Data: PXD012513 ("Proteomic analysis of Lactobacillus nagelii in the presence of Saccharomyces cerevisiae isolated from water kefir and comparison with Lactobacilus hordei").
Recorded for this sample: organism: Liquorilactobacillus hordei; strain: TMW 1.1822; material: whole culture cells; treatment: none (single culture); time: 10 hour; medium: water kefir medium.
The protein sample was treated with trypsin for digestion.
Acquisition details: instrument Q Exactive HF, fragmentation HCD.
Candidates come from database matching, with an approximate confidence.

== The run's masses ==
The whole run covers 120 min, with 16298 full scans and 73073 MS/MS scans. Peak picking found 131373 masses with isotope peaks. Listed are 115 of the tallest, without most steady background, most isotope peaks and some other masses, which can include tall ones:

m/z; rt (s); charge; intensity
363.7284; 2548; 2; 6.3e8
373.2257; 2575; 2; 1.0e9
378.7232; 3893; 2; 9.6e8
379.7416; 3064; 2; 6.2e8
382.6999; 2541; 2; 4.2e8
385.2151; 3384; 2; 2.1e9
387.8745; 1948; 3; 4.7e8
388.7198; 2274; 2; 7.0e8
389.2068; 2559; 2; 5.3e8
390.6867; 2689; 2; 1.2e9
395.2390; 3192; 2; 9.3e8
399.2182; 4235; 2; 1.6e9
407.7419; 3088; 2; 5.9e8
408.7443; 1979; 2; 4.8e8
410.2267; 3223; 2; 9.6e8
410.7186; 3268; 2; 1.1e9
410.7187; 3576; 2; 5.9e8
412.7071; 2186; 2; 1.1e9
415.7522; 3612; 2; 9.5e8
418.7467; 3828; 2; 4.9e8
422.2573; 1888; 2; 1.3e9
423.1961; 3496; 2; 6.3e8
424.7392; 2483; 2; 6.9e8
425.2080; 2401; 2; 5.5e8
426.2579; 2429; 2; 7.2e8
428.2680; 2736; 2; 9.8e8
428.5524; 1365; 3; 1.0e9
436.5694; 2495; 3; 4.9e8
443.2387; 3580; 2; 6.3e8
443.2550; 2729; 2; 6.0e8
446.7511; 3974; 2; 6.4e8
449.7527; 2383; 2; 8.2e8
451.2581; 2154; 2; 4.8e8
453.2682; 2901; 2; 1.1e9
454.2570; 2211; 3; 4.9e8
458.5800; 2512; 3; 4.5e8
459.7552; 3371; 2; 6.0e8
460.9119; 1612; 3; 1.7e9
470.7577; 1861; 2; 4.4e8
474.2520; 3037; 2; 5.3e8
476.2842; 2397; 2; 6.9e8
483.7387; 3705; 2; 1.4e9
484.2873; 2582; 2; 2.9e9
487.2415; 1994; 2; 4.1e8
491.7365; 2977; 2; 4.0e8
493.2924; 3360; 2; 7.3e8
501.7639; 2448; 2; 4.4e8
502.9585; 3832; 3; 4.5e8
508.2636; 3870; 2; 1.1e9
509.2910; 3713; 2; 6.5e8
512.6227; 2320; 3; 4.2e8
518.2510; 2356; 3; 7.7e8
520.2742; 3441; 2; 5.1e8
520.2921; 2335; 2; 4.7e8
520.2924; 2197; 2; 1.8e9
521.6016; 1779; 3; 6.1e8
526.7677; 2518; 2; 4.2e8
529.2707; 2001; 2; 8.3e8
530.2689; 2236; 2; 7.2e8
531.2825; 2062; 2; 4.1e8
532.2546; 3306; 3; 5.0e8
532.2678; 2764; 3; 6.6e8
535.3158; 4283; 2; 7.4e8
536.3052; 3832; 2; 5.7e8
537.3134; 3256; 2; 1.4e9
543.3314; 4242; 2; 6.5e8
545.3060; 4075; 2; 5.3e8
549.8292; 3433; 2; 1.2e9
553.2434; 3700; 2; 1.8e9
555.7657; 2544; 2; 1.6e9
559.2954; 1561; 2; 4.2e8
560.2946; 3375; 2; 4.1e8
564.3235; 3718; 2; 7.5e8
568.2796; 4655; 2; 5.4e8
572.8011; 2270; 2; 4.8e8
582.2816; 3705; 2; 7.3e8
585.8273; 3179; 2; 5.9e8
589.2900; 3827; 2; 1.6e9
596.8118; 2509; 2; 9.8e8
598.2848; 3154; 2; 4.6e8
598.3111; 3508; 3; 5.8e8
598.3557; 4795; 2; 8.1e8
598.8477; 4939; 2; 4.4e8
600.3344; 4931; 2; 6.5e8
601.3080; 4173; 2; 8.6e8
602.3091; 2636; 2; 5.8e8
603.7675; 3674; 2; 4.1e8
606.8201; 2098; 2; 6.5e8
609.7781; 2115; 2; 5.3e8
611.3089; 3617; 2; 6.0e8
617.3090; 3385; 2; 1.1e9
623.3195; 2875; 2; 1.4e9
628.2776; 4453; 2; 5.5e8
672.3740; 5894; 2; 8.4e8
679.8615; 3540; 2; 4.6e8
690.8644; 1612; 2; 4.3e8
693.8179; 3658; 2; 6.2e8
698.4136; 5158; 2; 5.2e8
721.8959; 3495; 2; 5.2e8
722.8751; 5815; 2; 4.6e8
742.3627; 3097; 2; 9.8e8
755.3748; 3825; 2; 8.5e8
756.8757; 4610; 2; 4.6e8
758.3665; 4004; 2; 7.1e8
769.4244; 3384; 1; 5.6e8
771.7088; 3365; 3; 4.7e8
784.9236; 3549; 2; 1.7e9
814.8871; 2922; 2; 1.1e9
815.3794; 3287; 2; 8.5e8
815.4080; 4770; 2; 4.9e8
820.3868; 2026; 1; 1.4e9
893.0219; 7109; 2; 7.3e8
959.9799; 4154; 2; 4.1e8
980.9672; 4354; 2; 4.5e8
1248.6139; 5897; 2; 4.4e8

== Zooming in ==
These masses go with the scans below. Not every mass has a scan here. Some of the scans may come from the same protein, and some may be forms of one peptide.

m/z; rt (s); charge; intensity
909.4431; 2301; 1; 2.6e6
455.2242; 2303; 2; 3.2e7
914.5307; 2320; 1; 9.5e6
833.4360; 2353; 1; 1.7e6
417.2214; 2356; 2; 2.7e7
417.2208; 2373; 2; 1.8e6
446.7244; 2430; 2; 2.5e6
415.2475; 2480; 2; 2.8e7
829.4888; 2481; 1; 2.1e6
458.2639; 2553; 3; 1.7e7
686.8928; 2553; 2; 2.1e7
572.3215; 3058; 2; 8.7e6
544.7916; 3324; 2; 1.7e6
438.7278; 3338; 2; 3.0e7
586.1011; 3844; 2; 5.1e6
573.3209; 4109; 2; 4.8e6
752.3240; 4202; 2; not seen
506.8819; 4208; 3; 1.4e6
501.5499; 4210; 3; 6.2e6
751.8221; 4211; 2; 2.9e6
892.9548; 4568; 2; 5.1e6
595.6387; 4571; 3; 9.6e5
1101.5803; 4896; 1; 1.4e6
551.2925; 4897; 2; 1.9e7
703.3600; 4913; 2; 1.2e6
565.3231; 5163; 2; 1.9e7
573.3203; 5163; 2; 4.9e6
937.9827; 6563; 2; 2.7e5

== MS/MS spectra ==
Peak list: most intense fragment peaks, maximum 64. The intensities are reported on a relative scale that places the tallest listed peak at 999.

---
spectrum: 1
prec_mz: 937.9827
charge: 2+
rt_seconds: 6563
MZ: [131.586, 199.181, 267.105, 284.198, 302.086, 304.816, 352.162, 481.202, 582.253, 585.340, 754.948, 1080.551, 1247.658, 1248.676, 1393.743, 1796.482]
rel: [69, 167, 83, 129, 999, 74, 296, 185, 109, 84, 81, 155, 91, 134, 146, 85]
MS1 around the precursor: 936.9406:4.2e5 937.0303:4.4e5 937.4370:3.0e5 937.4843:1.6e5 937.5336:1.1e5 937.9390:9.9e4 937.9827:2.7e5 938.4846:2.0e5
Peak assignments:
b3 352.16
b4 481.20
b5 582.25
y9 1080.55
y12 1393.74
Best hit: DVHETLVTVYQALEEK via the M+1 peak
Chance of being right: 0.90

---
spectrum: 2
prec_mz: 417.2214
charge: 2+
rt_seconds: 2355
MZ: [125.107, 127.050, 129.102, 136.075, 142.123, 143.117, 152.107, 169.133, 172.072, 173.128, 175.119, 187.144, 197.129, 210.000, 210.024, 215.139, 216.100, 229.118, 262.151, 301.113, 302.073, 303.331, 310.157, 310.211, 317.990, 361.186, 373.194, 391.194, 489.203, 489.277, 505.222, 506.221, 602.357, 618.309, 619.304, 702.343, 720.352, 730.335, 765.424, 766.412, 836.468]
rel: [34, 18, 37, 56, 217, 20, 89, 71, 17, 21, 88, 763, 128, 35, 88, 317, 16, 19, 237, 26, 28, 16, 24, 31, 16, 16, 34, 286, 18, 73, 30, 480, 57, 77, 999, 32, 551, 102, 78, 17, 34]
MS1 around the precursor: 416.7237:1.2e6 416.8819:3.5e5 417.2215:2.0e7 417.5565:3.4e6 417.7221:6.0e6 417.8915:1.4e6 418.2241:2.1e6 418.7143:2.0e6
Peak assignments:
y1 175.12
a2 187.14
b2-H2O 197.13
b2 215.14
internal LD 229.12
y2 262.15
y5++ 310.16
b3-H2O 310.21
y3 391.19
y4 506.22
y5 619.30
y6-H2O 702.34
y6 720.35
Best hit: LTLDESR
Chance of being right: 0.99

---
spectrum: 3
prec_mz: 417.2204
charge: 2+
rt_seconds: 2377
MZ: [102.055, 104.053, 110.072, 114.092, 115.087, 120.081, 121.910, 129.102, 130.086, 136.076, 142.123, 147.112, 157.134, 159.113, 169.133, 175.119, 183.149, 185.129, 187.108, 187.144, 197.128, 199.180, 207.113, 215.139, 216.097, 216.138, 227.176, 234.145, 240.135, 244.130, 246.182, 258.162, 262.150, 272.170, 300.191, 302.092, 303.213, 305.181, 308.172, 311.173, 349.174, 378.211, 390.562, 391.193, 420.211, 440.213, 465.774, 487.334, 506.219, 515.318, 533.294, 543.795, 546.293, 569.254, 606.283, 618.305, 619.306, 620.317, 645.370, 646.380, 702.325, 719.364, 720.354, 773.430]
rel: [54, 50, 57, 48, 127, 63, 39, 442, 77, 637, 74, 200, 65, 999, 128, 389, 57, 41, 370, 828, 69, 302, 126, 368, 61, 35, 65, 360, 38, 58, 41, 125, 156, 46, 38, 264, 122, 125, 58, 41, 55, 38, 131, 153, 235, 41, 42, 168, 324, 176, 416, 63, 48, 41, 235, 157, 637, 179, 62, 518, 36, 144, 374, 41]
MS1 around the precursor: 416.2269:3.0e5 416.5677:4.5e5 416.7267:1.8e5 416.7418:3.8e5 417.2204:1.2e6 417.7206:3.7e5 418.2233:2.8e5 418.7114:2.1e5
Same precursor as scan 2 and at about the same time. The peaks in common include scan 2's b2, y1, y2, y3, y4, y5 and y6.
Peak assignments:
imm E 102.06
y1 175.12
a2 187.14
b2-H2O 197.13
b2 215.14
y2 262.15
y3 391.19
y4 506.22
y5 619.31
y6 720.35
Best hit: LTLDESR
Chance of being right: 0.99
Probable second peptide in the scan: SVILADSK, 2+, precursor 416.74. Ions: y1 147.11, b2 187.11, y2 234.15, b3 300.19, y3 349.17, y4 420.21, y5 533.29, y6 646.38

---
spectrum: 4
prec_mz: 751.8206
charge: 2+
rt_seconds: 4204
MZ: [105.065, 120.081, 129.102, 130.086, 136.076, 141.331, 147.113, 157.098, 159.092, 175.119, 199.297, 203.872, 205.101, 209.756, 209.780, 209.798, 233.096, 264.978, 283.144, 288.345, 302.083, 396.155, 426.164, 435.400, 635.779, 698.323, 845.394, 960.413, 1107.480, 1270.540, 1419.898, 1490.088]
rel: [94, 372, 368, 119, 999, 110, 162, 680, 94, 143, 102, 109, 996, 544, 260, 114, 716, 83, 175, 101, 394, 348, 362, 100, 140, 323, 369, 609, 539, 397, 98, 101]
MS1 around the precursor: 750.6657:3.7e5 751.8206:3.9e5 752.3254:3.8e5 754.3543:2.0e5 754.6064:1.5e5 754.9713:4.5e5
Peak assignments:
imm F 120.08
y1-H2O 129.10
y1-NH3 130.09
imm Y 136.08
y1 147.11
a2 205.10
b2 233.10
b3 396.16
internal YFD 426.16
y10++ 635.78
y6 698.32
y7 845.39
y8 960.41
y9 1107.48
y10 1270.54
Best hit: TMYFDFGDNHQK
Chance of being right: 0.99

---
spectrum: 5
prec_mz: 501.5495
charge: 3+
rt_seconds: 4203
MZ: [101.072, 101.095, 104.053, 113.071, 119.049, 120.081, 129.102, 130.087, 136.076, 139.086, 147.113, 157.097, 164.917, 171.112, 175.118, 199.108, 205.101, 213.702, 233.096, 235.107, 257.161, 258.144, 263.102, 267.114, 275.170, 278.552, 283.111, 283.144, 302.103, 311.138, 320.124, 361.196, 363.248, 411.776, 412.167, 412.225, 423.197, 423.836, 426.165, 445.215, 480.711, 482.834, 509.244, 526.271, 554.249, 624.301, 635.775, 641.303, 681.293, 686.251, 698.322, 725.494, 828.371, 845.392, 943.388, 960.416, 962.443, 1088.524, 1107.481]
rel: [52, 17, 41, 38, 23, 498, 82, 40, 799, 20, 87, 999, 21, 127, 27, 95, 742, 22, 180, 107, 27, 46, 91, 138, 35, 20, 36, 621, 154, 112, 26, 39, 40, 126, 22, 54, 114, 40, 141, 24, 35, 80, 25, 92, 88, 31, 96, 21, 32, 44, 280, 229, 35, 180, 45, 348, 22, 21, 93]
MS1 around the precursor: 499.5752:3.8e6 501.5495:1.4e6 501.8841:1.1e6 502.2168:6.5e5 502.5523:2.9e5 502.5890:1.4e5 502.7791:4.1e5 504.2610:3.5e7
The same neutral mass as scan 4, in a different charge state and at about the same time. Shared peaks include scan 4's b2, y1, y6, y7, y8, y9 and y10++.
Peak assignments:
imm Q 101.07
imm M 104.05
imm F 120.08
y1-H2O 129.10
y1-NH3 130.09
imm Y 136.08
y1 147.11
a2 205.10
b2 233.10
internal FD-CO 235.11
y2-H2O 257.16
y2-NH3 258.14
internal FD 263.10
y2 275.17
internal YF-CO 283.14
internal YF 311.14
internal DFG 320.12
y3 412.23
y7++ 423.20
internal YFD 426.17
y8++ 480.71
y4-NH3 509.24
y4 526.27
y9++ 554.25
y10++ 635.78
y5 641.30
y6-NH3 681.29
y6 698.32
y7-NH3 828.37
y7 845.39
y8-NH3 943.39
y8 960.42
y9 1107.48
Best hit: TMYFDFGDNHQK
Chance of being right: 0.99

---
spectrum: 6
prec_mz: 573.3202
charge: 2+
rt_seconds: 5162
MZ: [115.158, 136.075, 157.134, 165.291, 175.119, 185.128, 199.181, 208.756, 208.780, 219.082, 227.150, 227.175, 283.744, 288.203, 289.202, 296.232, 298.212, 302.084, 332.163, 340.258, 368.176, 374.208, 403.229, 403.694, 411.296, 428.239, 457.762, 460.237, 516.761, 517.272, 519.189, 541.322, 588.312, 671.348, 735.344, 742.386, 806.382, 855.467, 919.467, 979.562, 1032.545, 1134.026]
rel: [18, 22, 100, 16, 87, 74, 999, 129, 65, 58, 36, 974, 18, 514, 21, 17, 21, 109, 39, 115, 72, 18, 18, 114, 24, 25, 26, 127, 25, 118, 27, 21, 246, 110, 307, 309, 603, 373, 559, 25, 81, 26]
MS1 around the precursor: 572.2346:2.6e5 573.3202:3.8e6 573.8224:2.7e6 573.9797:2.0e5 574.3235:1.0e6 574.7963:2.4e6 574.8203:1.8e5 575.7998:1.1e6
Peak assignments:
internal LA-CO 157.13
y1 175.12
internal LA 185.13
a2 199.18
b2 227.18
y2 288.20
internal LLA 298.21
internal LAM(ox) 332.16
b3 340.26
y6++ 368.18
y3 403.23
y7++ 403.69
b4 411.30
y8-CH4SO++ 428.24
y8++ 460.24
y4 517.27
prec-CH4SO++ 541.32
y5 588.31
y6-CH4SO 671.35
y6 735.34
y7-CH4SO 742.39
y7 806.38
y8-CH4SO 855.47
y8 919.47
y9 1032.55
Best hit: ILLAM(ox)ANDLR
Chance of being right: 0.99

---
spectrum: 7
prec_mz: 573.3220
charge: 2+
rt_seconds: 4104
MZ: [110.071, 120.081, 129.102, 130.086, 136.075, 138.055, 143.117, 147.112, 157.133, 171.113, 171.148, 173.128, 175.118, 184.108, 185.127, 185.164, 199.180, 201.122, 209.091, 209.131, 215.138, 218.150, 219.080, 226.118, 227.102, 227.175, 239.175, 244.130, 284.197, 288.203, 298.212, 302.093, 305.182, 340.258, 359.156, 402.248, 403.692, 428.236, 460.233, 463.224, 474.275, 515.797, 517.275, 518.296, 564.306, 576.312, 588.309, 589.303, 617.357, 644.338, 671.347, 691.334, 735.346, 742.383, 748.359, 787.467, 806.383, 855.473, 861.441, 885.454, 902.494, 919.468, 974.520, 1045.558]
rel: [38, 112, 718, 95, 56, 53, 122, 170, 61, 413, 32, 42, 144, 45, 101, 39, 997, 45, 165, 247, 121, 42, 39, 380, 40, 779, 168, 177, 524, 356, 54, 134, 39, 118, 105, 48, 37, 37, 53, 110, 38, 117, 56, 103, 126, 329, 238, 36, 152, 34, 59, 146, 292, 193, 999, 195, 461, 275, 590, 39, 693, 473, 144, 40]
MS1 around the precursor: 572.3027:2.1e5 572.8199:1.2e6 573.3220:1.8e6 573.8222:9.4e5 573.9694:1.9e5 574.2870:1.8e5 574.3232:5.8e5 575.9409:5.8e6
The same precursor as scan 6, but 18 min earlier. The peaks in common include scan 6's y2, y4, y5, y6, y7, y7++, y8 and y8++.
Peak assignments:
y1 175.12
a2 199.18
b2 227.18
y2 288.20
internal LLA 298.21
b3 340.26
y7++ 403.69
y8-CH4SO++ 428.24
y8++ 460.23
y4 517.28
prec-H2O++ 564.31
y5 588.31
y6-CH4SO 671.35
y6 735.35
y7-CH4SO 742.38
y7 806.38
y8-CH4SO 855.47
y8 919.47
Best hit: ILLAM(ox)ANDLR
Chance of being right: 0.99

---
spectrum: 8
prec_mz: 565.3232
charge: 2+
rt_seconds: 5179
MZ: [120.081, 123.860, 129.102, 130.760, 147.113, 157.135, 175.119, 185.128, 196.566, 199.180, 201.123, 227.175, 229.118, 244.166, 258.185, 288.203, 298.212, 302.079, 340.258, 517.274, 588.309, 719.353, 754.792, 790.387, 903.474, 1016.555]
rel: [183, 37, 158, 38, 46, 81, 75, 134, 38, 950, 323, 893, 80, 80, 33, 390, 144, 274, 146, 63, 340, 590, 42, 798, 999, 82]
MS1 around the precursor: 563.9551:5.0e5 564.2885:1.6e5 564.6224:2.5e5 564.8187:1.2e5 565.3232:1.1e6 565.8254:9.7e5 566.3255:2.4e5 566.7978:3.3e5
Against scan 6, the neutral mass is about 15.99 Da lighter. The peaks in common include that scan's b2, b3, y1, y2, y4 and y5. Shifted by that mass: that scan's y6 to 719.35, y7 to 790.39, y8 to 903.47, y9 to 1016.56.
Peak assignments:
internal LA-CO 157.14
y1 175.12
internal LA 185.13
a2 199.18
internal DL-CO 201.12
b2 227.18
internal DL 229.12
y2 288.20
internal LLA 298.21
b3 340.26
y4 517.27
y5 588.31
y6 719.35
y7 790.39
y8 903.47
y9 1016.56
Best hit: ILLAMANDLR
Chance of being right: 0.99

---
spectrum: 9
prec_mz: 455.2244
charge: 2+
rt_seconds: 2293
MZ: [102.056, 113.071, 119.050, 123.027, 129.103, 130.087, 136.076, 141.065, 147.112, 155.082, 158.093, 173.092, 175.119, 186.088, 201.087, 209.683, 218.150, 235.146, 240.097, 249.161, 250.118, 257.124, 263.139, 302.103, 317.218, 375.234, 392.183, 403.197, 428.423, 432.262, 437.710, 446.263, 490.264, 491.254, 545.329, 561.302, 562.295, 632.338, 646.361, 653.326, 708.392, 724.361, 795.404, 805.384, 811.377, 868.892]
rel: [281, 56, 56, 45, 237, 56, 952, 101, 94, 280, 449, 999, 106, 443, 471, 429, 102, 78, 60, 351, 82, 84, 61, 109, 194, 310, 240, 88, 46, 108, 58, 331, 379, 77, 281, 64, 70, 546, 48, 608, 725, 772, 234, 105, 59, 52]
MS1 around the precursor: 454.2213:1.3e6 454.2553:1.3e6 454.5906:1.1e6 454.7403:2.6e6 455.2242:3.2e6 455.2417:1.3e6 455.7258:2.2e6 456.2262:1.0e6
Peak assignments:
imm Y 136.08
a2 158.09
y1 175.12
b2 186.09
b3-NH3 240.10
b3 257.12
y3 375.23
internal YDL 392.18
y4 490.26
y5 653.33
y6 724.36
y7 795.40
Best hit: NAAYDLSR
Chance of being right: 0.99

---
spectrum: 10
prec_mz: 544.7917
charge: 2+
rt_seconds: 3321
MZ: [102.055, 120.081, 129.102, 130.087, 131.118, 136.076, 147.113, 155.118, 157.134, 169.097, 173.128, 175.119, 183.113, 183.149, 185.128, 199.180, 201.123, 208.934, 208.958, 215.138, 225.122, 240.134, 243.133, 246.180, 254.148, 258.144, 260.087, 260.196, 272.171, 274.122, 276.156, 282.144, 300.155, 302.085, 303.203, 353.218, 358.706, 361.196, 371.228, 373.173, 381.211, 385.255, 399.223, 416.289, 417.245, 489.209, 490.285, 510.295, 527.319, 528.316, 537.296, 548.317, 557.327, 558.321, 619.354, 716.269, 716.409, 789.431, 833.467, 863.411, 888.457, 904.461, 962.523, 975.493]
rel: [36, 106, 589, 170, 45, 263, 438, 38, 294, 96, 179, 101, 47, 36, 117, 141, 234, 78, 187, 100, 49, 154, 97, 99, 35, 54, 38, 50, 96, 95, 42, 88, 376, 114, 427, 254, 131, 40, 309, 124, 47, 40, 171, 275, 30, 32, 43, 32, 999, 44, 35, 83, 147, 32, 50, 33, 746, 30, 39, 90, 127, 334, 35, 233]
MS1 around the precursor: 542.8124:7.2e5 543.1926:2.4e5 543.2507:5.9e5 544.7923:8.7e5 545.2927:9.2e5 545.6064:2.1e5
Peak assignments:
imm Y 136.08
a2 173.13
y1 175.12
b2-H2O 183.11
b2 201.12
b3-H2O 240.13
b3 258.14
internal SGD 260.09
y2 272.17
y6++ 358.71
b4 373.17
y3 385.26
y4 548.32
y5 619.35
y6 716.41
y8 888.46
y9 975.49
Best hit: LSGDPAYIPR
Chance of being right: 0.99

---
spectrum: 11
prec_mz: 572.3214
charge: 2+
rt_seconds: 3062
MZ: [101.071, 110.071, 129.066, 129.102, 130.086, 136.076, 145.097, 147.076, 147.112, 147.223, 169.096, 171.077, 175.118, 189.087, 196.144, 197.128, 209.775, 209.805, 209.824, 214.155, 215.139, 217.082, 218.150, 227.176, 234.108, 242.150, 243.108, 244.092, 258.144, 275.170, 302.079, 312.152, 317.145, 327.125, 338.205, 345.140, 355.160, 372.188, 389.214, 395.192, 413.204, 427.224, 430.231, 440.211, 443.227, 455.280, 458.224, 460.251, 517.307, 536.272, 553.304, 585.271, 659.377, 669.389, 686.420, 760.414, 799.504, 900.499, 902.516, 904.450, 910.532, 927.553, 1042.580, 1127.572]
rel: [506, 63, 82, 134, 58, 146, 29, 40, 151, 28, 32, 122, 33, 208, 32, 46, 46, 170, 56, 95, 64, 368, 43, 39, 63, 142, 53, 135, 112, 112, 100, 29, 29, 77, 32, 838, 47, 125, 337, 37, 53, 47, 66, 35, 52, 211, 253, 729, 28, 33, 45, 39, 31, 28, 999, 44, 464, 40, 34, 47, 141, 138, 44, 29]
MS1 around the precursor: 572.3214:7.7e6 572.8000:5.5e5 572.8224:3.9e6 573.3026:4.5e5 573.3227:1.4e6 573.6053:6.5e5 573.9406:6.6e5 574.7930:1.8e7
Peak assignments:
imm Q 101.07
y1-H2O 129.10
y1-NH3 130.09
y1 147.11
a2 189.09
internal QI-CO 214.16
b2 217.08
internal IL 227.18
internal QI 242.15
internal NQ 243.11
internal DQ 244.09
y2-NH3 258.14
y2 275.17
a3 317.15
b3-H2O 327.13
b3 345.14
y3-NH3 372.19
y3 389.21
a4 430.23
b4-H2O 440.21
y4-NH3 443.23
b4 458.22
y4 460.25
y6-NH3 669.39
y6 686.42
y7 799.50
y8-NH3 910.53
y8 927.55
y9 1042.58
Best hit: TDQILLANQK
Chance of being right: 0.99

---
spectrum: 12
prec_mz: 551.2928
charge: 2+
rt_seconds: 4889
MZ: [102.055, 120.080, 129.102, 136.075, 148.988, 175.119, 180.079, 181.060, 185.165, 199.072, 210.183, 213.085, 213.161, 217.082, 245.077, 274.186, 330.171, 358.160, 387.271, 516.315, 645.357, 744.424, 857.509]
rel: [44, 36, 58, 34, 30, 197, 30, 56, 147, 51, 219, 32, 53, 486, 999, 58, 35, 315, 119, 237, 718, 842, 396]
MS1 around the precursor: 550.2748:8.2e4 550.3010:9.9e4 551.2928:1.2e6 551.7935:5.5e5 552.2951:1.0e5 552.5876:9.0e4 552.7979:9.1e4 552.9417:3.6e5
Peak assignments:
imm E 102.06
y1 175.12
internal IV-CO 185.17
internal IV 213.16
a2 217.08
b2 245.08
y2 274.19
b3 358.16
y3 387.27
y4 516.32
y5 645.36
y6 744.42
y7 857.51
Best hit: DEIVEELVR
Chance of being right: 0.99

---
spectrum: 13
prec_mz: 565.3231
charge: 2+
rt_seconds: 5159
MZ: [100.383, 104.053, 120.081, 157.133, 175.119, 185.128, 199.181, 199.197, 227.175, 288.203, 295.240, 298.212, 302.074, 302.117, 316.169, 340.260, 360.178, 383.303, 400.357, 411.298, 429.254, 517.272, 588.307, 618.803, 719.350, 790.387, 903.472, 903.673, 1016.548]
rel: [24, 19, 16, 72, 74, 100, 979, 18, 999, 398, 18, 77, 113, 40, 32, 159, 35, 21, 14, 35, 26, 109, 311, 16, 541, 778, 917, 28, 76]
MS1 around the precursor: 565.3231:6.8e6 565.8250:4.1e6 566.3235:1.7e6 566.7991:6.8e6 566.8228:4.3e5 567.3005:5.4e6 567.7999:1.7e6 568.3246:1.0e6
The same precursor as scan 8 and at about the same time. The peaks in common include scan 8's y1, y2, y4, y5, y6, y7, y8 and y9.
Peak assignments:
imm M 104.05
internal LA-CO 157.13
y1 175.12
internal LA 185.13
a2 199.18
b2 227.18
y2 288.20
internal LLA 298.21
internal LAM 316.17
b3 340.26
y6++ 360.18
a4 383.30
b4 411.30
internal LLAM 429.25
y4 517.27
y5 588.31
y6 719.35
y7 790.39
y8 903.47
y9 1016.55
Best hit: ILLAMANDLR
Chance of being right: 0.99

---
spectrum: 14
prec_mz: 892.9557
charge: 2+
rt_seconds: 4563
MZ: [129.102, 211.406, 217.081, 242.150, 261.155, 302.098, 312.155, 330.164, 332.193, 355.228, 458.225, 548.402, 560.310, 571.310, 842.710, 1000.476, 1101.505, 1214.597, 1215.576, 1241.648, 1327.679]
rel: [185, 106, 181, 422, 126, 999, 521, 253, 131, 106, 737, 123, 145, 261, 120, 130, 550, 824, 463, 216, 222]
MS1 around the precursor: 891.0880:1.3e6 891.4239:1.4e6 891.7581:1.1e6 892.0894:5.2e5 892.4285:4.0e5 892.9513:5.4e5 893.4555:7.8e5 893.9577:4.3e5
Peak assignments:
y1-H2O 129.10
b2 217.08
internal IQ 242.15
y2 261.16
b3-H2O 312.16
b3 330.16
y3 332.19
b4 458.23
y5 560.31
b5 571.31
y9 1000.48
y10 1101.51
y11 1214.60
y12 1327.68
Best hit: DTIQILTDTSHEVANK
Chance of being right: 0.99

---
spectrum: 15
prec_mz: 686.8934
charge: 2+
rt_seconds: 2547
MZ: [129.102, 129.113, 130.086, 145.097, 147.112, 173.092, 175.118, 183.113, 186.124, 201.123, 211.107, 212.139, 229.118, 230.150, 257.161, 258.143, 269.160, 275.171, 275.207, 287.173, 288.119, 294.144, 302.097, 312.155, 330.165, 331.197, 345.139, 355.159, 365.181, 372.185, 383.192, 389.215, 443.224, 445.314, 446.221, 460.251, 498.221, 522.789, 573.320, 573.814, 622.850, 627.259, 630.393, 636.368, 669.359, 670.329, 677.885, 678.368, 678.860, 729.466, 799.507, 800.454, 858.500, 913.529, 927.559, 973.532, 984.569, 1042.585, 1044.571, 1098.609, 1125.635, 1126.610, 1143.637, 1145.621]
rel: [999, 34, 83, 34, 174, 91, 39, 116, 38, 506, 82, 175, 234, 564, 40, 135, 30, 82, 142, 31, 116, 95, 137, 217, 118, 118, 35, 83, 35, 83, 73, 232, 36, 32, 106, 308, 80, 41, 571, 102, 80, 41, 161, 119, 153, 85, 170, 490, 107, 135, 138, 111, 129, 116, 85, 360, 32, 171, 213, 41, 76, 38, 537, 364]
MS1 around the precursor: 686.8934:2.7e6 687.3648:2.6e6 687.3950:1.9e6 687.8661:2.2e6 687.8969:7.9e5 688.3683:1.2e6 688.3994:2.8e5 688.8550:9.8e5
Against scan 11, this peptide measures about 229.14 Da heavier. Recurring here: scan 11's y1, y2, y3, y4, y7, y8 and y9. Shifted by that mass: that scan's b2 to 446.22 (b4 here).
Peak assignments:
y1-H2O 129.10
y1-NH3 130.09
y1 147.11
b2-H2O 212.14
b2 230.15
y2-H2O 257.16
y2-NH3 258.14
y2 275.17
b3 331.20
internal TDQ 345.14
y3-NH3 372.19
y3 389.22
y4-NH3 443.22
b4 446.22
y4 460.25
y11++ 636.37
b6-H2O 669.36
prec-H2O++ 677.89
y7 799.51
b7 800.45
b8 913.53
y8 927.56
b9 984.57
y9 1042.59
b10 1098.61
y10-H2O 1125.64
y10-NH3 1126.61
y10 1143.64
Best hit: TKTDQILLANQK
Chance of being right: 0.99
Probable second peptide in the scan: EVTADEVNAAVKK, 2+, precursor 687.37. Ions: b2 229.12, y2 275.21, b3 330.17, y4 445.31, y6 630.39, y8 858.50, y9 973.53, y10 1044.57, y11 1145.62

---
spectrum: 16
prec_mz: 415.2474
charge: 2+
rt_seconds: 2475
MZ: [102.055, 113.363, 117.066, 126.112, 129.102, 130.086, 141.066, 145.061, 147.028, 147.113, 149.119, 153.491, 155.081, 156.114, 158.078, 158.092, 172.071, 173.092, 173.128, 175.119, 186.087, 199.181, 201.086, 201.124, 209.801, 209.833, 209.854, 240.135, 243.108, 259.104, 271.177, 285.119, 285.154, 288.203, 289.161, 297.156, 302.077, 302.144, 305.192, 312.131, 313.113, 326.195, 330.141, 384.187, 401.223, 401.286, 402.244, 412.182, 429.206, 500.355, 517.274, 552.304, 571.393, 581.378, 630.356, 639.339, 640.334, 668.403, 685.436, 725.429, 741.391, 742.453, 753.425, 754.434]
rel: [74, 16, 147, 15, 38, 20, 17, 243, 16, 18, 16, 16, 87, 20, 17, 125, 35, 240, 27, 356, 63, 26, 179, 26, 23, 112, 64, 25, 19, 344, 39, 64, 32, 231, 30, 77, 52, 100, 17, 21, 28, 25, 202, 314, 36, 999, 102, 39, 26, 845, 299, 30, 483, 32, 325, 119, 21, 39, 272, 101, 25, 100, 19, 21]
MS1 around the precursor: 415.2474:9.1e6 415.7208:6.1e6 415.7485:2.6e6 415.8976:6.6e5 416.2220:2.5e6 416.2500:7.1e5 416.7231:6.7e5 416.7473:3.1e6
Peak assignments:
a2 117.07
b2 145.06
y1-NH3 158.09
internal GN 172.07
y1 175.12
internal NA 186.09
internal GNA 243.11
b3 259.10
y2-NH3 271.18
internal NAV 285.15
y2 288.20
a4 302.14
b4-H2O 312.13
b4-NH3 313.11
b4 330.14
y3 401.29
b5-NH3 412.18
b5 429.21
y4 500.36
y5 571.39
y6-NH3 668.40
y6 685.44
y7-NH3 725.43
y7 742.45
Best hit: SGNAVILR
Chance of being right: 0.99

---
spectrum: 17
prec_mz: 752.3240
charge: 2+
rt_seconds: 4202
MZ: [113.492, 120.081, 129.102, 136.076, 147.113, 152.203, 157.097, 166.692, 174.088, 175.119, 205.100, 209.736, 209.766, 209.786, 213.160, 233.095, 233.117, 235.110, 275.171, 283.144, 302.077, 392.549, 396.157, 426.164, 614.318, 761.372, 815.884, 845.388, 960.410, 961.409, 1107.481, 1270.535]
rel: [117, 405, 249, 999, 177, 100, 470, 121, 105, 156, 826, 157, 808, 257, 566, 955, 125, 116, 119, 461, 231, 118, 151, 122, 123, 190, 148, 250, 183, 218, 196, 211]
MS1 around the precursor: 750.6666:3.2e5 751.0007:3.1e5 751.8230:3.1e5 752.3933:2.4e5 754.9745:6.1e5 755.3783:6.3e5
Peak assignments:
imm F 120.08
y1-H2O 129.10
imm Y 136.08
y1 147.11
a2 205.10
b2 233.10
y2 275.17
b3 396.16
internal YFD 426.16
y7 845.39
y8 960.41
y8 iso1 961.41
y9 1107.48
y10 1270.54
Best hit: TMYFDFGDNHQK via the M+1 peak
Chance of being right: 0.99

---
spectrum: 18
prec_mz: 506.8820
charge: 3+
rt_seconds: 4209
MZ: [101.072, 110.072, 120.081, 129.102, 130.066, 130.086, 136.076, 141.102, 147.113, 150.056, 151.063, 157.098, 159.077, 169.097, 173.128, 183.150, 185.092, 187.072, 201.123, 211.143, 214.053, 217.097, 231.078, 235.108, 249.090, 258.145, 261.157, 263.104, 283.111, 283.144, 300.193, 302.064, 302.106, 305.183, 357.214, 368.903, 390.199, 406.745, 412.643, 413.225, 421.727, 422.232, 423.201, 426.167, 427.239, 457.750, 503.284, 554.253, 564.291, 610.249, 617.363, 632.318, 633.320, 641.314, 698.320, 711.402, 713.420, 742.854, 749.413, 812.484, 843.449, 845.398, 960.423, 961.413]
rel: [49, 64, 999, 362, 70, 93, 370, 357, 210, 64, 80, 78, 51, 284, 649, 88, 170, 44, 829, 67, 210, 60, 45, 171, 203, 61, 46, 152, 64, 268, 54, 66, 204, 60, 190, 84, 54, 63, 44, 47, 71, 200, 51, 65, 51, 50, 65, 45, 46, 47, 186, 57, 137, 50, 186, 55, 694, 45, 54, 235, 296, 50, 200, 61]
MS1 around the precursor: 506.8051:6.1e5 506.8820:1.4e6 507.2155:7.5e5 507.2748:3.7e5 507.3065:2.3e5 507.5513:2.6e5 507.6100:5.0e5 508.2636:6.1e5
Relative to scan 5, this peptide measures about 16.00 Da heavier. Shared peaks include scan 5's y1, y5, y6, y7, y7++, y8 and y9++. Moved by the same mass: scan 5's b2 to 249.09.
Peak assignments:
imm Q 101.07
imm H 110.07
imm F 120.08
y1-H2O 129.10
y1-NH3 130.09
imm Y 136.08
y1 147.11
b2-CH4SO 185.09
b2-H2O 231.08
b2 249.09
y2-NH3 258.15
y7++ 423.20
internal YFD 426.17
y9++ 554.25
y5 641.31
y6 698.32
y7 845.40
y8 960.42
Best hit: TM(ox)YFDFGDNHQK
Chance of being right: 0.99

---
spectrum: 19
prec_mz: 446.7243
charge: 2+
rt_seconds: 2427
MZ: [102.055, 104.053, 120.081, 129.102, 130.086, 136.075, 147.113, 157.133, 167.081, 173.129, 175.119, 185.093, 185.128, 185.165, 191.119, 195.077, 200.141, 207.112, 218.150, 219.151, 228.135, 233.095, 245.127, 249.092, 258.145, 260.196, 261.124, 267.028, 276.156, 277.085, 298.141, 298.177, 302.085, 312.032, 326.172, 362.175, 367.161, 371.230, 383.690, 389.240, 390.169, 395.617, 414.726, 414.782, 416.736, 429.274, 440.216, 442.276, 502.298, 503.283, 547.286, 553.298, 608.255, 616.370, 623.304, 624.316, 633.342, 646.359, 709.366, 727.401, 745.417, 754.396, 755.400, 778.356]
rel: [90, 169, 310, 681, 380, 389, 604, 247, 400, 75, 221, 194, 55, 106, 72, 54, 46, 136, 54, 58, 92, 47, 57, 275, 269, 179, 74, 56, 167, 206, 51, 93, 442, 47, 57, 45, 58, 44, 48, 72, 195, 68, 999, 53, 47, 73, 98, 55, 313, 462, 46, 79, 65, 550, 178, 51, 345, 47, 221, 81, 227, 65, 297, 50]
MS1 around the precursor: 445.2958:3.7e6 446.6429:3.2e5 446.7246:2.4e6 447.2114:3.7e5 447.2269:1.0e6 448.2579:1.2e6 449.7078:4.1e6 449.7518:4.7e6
Peak assignments:
imm E 102.06
imm M 104.05
y1-H2O 129.10
y1-NH3 130.09
y1 147.11
a2 249.09
y2-H2O 258.15
y2 276.16
b2 277.09
b3-CH4SO 326.17
a3 362.18
y3-H2O 371.23
y3 389.24
b3 390.17
prec-CH4SO++ 414.73
b4-CH4SO 440.22
y4 503.28
b5-CH4SO 553.30
y5 616.37
y6-H2O 727.40
y6 745.42
Best hit: M(ox)EINLEK
Chance of being right: 0.99

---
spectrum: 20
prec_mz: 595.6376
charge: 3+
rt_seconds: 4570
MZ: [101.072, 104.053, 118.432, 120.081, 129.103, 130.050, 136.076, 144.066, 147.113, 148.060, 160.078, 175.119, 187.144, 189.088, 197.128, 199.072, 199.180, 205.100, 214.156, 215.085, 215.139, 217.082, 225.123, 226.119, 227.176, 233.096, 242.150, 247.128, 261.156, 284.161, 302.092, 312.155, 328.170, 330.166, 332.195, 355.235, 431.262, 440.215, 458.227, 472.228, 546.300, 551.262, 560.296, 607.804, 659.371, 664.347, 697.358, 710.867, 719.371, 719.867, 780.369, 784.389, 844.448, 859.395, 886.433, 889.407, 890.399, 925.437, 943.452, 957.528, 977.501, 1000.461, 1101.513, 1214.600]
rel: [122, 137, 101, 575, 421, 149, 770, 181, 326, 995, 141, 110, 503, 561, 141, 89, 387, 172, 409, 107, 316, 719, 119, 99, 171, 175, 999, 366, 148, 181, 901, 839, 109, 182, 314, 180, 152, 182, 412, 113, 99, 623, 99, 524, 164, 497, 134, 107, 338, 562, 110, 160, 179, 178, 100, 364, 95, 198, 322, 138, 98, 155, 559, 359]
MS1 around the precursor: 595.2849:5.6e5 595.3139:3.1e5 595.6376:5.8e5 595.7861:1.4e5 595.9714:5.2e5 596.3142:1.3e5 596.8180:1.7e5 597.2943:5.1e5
Same neutral mass as scan 14, at another charge and at about the same time. The peaks in common include scan 14's b3, b4, y2, y3, y5, y9, y10 and y11.
Peak assignments:
imm Q 101.07
y1-H2O 129.10
y1 147.11
internal TI-CO 187.14
a2 189.09
internal TI-H2O 197.13
b2-H2O 199.07
internal IL-CO 199.18
internal IQ-CO 214.16
internal TI 215.14
b2 217.08
internal IL 227.18
internal IQ 242.15
y2 261.16
b3-H2O 312.16
b3 330.17
y3 332.20
internal IQI 355.24
y4 431.26
b4-H2O 440.22
b4 458.23
y10++ 551.26
y5 560.30
y11++ 607.80
y12++ 664.35
y6 697.36
y13-H2O++ 719.37
y13-NH3++ 719.87
y7 784.39
y9 1000.46
y10 1101.51
y11 1214.60
Best hit: DTIQILTDTSHEVANK
Chance of being right: 0.99

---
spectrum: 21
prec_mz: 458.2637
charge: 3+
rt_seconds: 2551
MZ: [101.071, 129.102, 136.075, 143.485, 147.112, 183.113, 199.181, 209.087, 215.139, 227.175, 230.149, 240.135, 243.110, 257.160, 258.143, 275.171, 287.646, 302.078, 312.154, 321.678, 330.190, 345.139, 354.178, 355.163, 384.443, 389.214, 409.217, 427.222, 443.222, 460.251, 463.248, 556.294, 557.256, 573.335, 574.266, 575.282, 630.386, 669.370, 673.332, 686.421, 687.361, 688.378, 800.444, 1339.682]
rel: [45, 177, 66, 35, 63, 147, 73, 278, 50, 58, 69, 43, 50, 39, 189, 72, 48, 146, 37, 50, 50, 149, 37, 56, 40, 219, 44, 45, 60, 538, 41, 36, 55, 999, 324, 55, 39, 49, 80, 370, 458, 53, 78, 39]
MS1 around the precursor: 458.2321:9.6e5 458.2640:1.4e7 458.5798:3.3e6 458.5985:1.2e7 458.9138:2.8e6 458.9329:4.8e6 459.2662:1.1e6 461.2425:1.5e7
The same neutral mass as scan 15, at another charge and at about the same time. Recurring here: scan 15's b2, b7, y1, y2, y3 and y4.
Peak assignments:
imm Q 101.07
y1-H2O 129.10
y1 147.11
internal IL-CO 199.18
internal IL 227.18
b2 230.15
internal NQ 243.11
y2-H2O 257.16
y2-NH3 258.14
y2 275.17
b5++ 287.65
internal TDQ 345.14
y3 389.21
y4-NH3 443.22
y4 460.25
b5-NH3 557.26
y5 573.34
y6 686.42
b6 687.36
b7 800.44
Best hit: TKTDQILLANQK
Chance of being right: 0.99

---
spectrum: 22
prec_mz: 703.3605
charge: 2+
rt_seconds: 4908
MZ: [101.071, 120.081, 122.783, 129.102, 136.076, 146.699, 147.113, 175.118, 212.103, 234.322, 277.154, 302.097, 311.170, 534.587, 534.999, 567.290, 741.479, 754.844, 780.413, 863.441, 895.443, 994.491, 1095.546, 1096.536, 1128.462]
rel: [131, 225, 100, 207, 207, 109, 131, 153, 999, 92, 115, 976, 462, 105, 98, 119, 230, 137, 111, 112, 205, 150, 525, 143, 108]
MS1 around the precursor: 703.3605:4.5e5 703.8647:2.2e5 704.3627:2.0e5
Peak assignments:
imm F 120.08
y1-H2O 129.10
y1 147.11
b2 212.10
y2-NH3 277.15
b3 311.17
y4 567.29
y7 780.41
y8 895.44
y9 994.49
y10 1095.55
Best hit: PNVTVDAAALC(cam)FK
Chance of being right: 0.99

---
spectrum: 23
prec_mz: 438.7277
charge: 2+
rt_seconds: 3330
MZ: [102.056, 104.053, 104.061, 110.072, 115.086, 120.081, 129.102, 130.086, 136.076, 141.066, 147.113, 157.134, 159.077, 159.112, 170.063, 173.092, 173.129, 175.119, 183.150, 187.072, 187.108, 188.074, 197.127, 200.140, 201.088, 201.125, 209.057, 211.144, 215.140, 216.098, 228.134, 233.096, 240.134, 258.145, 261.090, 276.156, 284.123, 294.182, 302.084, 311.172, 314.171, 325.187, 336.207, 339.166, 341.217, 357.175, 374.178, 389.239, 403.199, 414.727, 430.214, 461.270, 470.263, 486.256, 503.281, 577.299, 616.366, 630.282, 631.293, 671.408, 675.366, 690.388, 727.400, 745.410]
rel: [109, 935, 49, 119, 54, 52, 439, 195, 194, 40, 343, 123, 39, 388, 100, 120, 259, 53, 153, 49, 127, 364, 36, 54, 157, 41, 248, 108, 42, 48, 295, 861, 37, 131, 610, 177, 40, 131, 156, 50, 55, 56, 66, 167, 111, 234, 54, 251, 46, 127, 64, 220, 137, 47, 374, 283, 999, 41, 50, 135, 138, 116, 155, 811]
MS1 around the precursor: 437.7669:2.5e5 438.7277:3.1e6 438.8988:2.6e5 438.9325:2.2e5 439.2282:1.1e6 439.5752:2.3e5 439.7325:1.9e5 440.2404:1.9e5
Relative to scan 19, this peptide measures about 15.99 Da lighter. Recurring here: scan 19's y1, y2, y3, y4, y5 and y6. Moved by the same mass: scan 19's b2 to 261.09, b3 to 374.18.
Peak assignments:
imm E 102.06
imm M 104.05
y1-H2O 129.10
y1-NH3 130.09
y1 147.11
internal IN-CO 200.14
internal IN 228.13
a2 233.10
y2-H2O 258.15
b2 261.09
y2 276.16
internal EIN-H2O 339.17
internal INL 341.22
internal EIN 357.18
b3 374.18
y3 389.24
prec-NH3++ 430.21
internal EINL 470.26
y4-NH3 486.26
y4 503.28
y5 616.37
y6-H2O 727.40
y6 745.41
Best hit: MEINLEK
Chance of being right: 0.99

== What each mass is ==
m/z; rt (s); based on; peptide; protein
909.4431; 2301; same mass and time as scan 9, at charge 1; NAAYDLSR; proA
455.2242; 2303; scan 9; NAAYDLSR; proA
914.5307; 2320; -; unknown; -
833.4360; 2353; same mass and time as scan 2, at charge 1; LTLDESR; proA
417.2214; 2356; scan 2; LTLDESR; proA
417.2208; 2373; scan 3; LTLDESR; proA
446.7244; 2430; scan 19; M(ox)EINLEK; proA
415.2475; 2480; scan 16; SGNAVILR; proA
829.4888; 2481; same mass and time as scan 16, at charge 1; SGNAVILR; proA
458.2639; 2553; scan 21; TKTDQILLANQK; proA
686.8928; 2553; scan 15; TKTDQILLANQK; proA
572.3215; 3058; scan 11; TDQILLANQK; proA
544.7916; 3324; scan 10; LSGDPAYIPR; UPF0297 protein BSQ49_03700 (A0A3S6QN37)
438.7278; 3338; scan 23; MEINLEK; proA
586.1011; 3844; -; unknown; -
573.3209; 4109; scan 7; ILLAM(ox)ANDLR; proA
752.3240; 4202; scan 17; TMYFDFGDNHQK via the M+1 peak; UPF0297 protein BSQ49_03700 (A0A3S6QN37)
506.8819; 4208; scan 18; TM(ox)YFDFGDNHQK; UPF0297 protein BSQ49_03700 (A0A3S6QN37)
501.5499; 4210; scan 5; TMYFDFGDNHQK; UPF0297 protein BSQ49_03700 (A0A3S6QN37)
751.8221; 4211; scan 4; TMYFDFGDNHQK; UPF0297 protein BSQ49_03700 (A0A3S6QN37)
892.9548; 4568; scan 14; DTIQILTDTSHEVANK; proA
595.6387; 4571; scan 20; DTIQILTDTSHEVANK; proA
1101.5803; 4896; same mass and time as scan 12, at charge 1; DEIVEELVR; UPF0297 protein BSQ49_03700 (A0A3S6QN37)
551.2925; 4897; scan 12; DEIVEELVR; UPF0297 protein BSQ49_03700 (A0A3S6QN37)
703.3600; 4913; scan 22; PNVTVDAAALC(cam)FK; proA
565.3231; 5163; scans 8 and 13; ILLAMANDLR; proA
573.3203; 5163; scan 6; ILLAM(ox)ANDLR; proA
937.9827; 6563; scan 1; DVHETLVTVYQALEEK via the M+1 peak; UPF0297 protein BSQ49_03700 (A0A3S6QN37)

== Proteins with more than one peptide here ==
- Scans 1, 4, 5, 10, 12, 17 and 18: 4 peptides of UPF0297 protein BSQ49_03700 (BSQ49_03700, A0A3S6QN37, Liquorilactobacillus hordei). These scans cover residues 7-34, 47-56 and 70-78 of its 87 residues.
- Scans 2, 3, 6, 7, 8, 9, 11, 13, 14, 15, 16, 19, 20, 21, 22 and 23: 9 peptides of Gamma-glutamyl phosphate reductase (proA, A0A3S6QM17, Liquorilactobacillus hordei). These scans cover residues 1-7, 14-21, 30-51, 67-73, 124-144 and 172-187 of its 415 residues.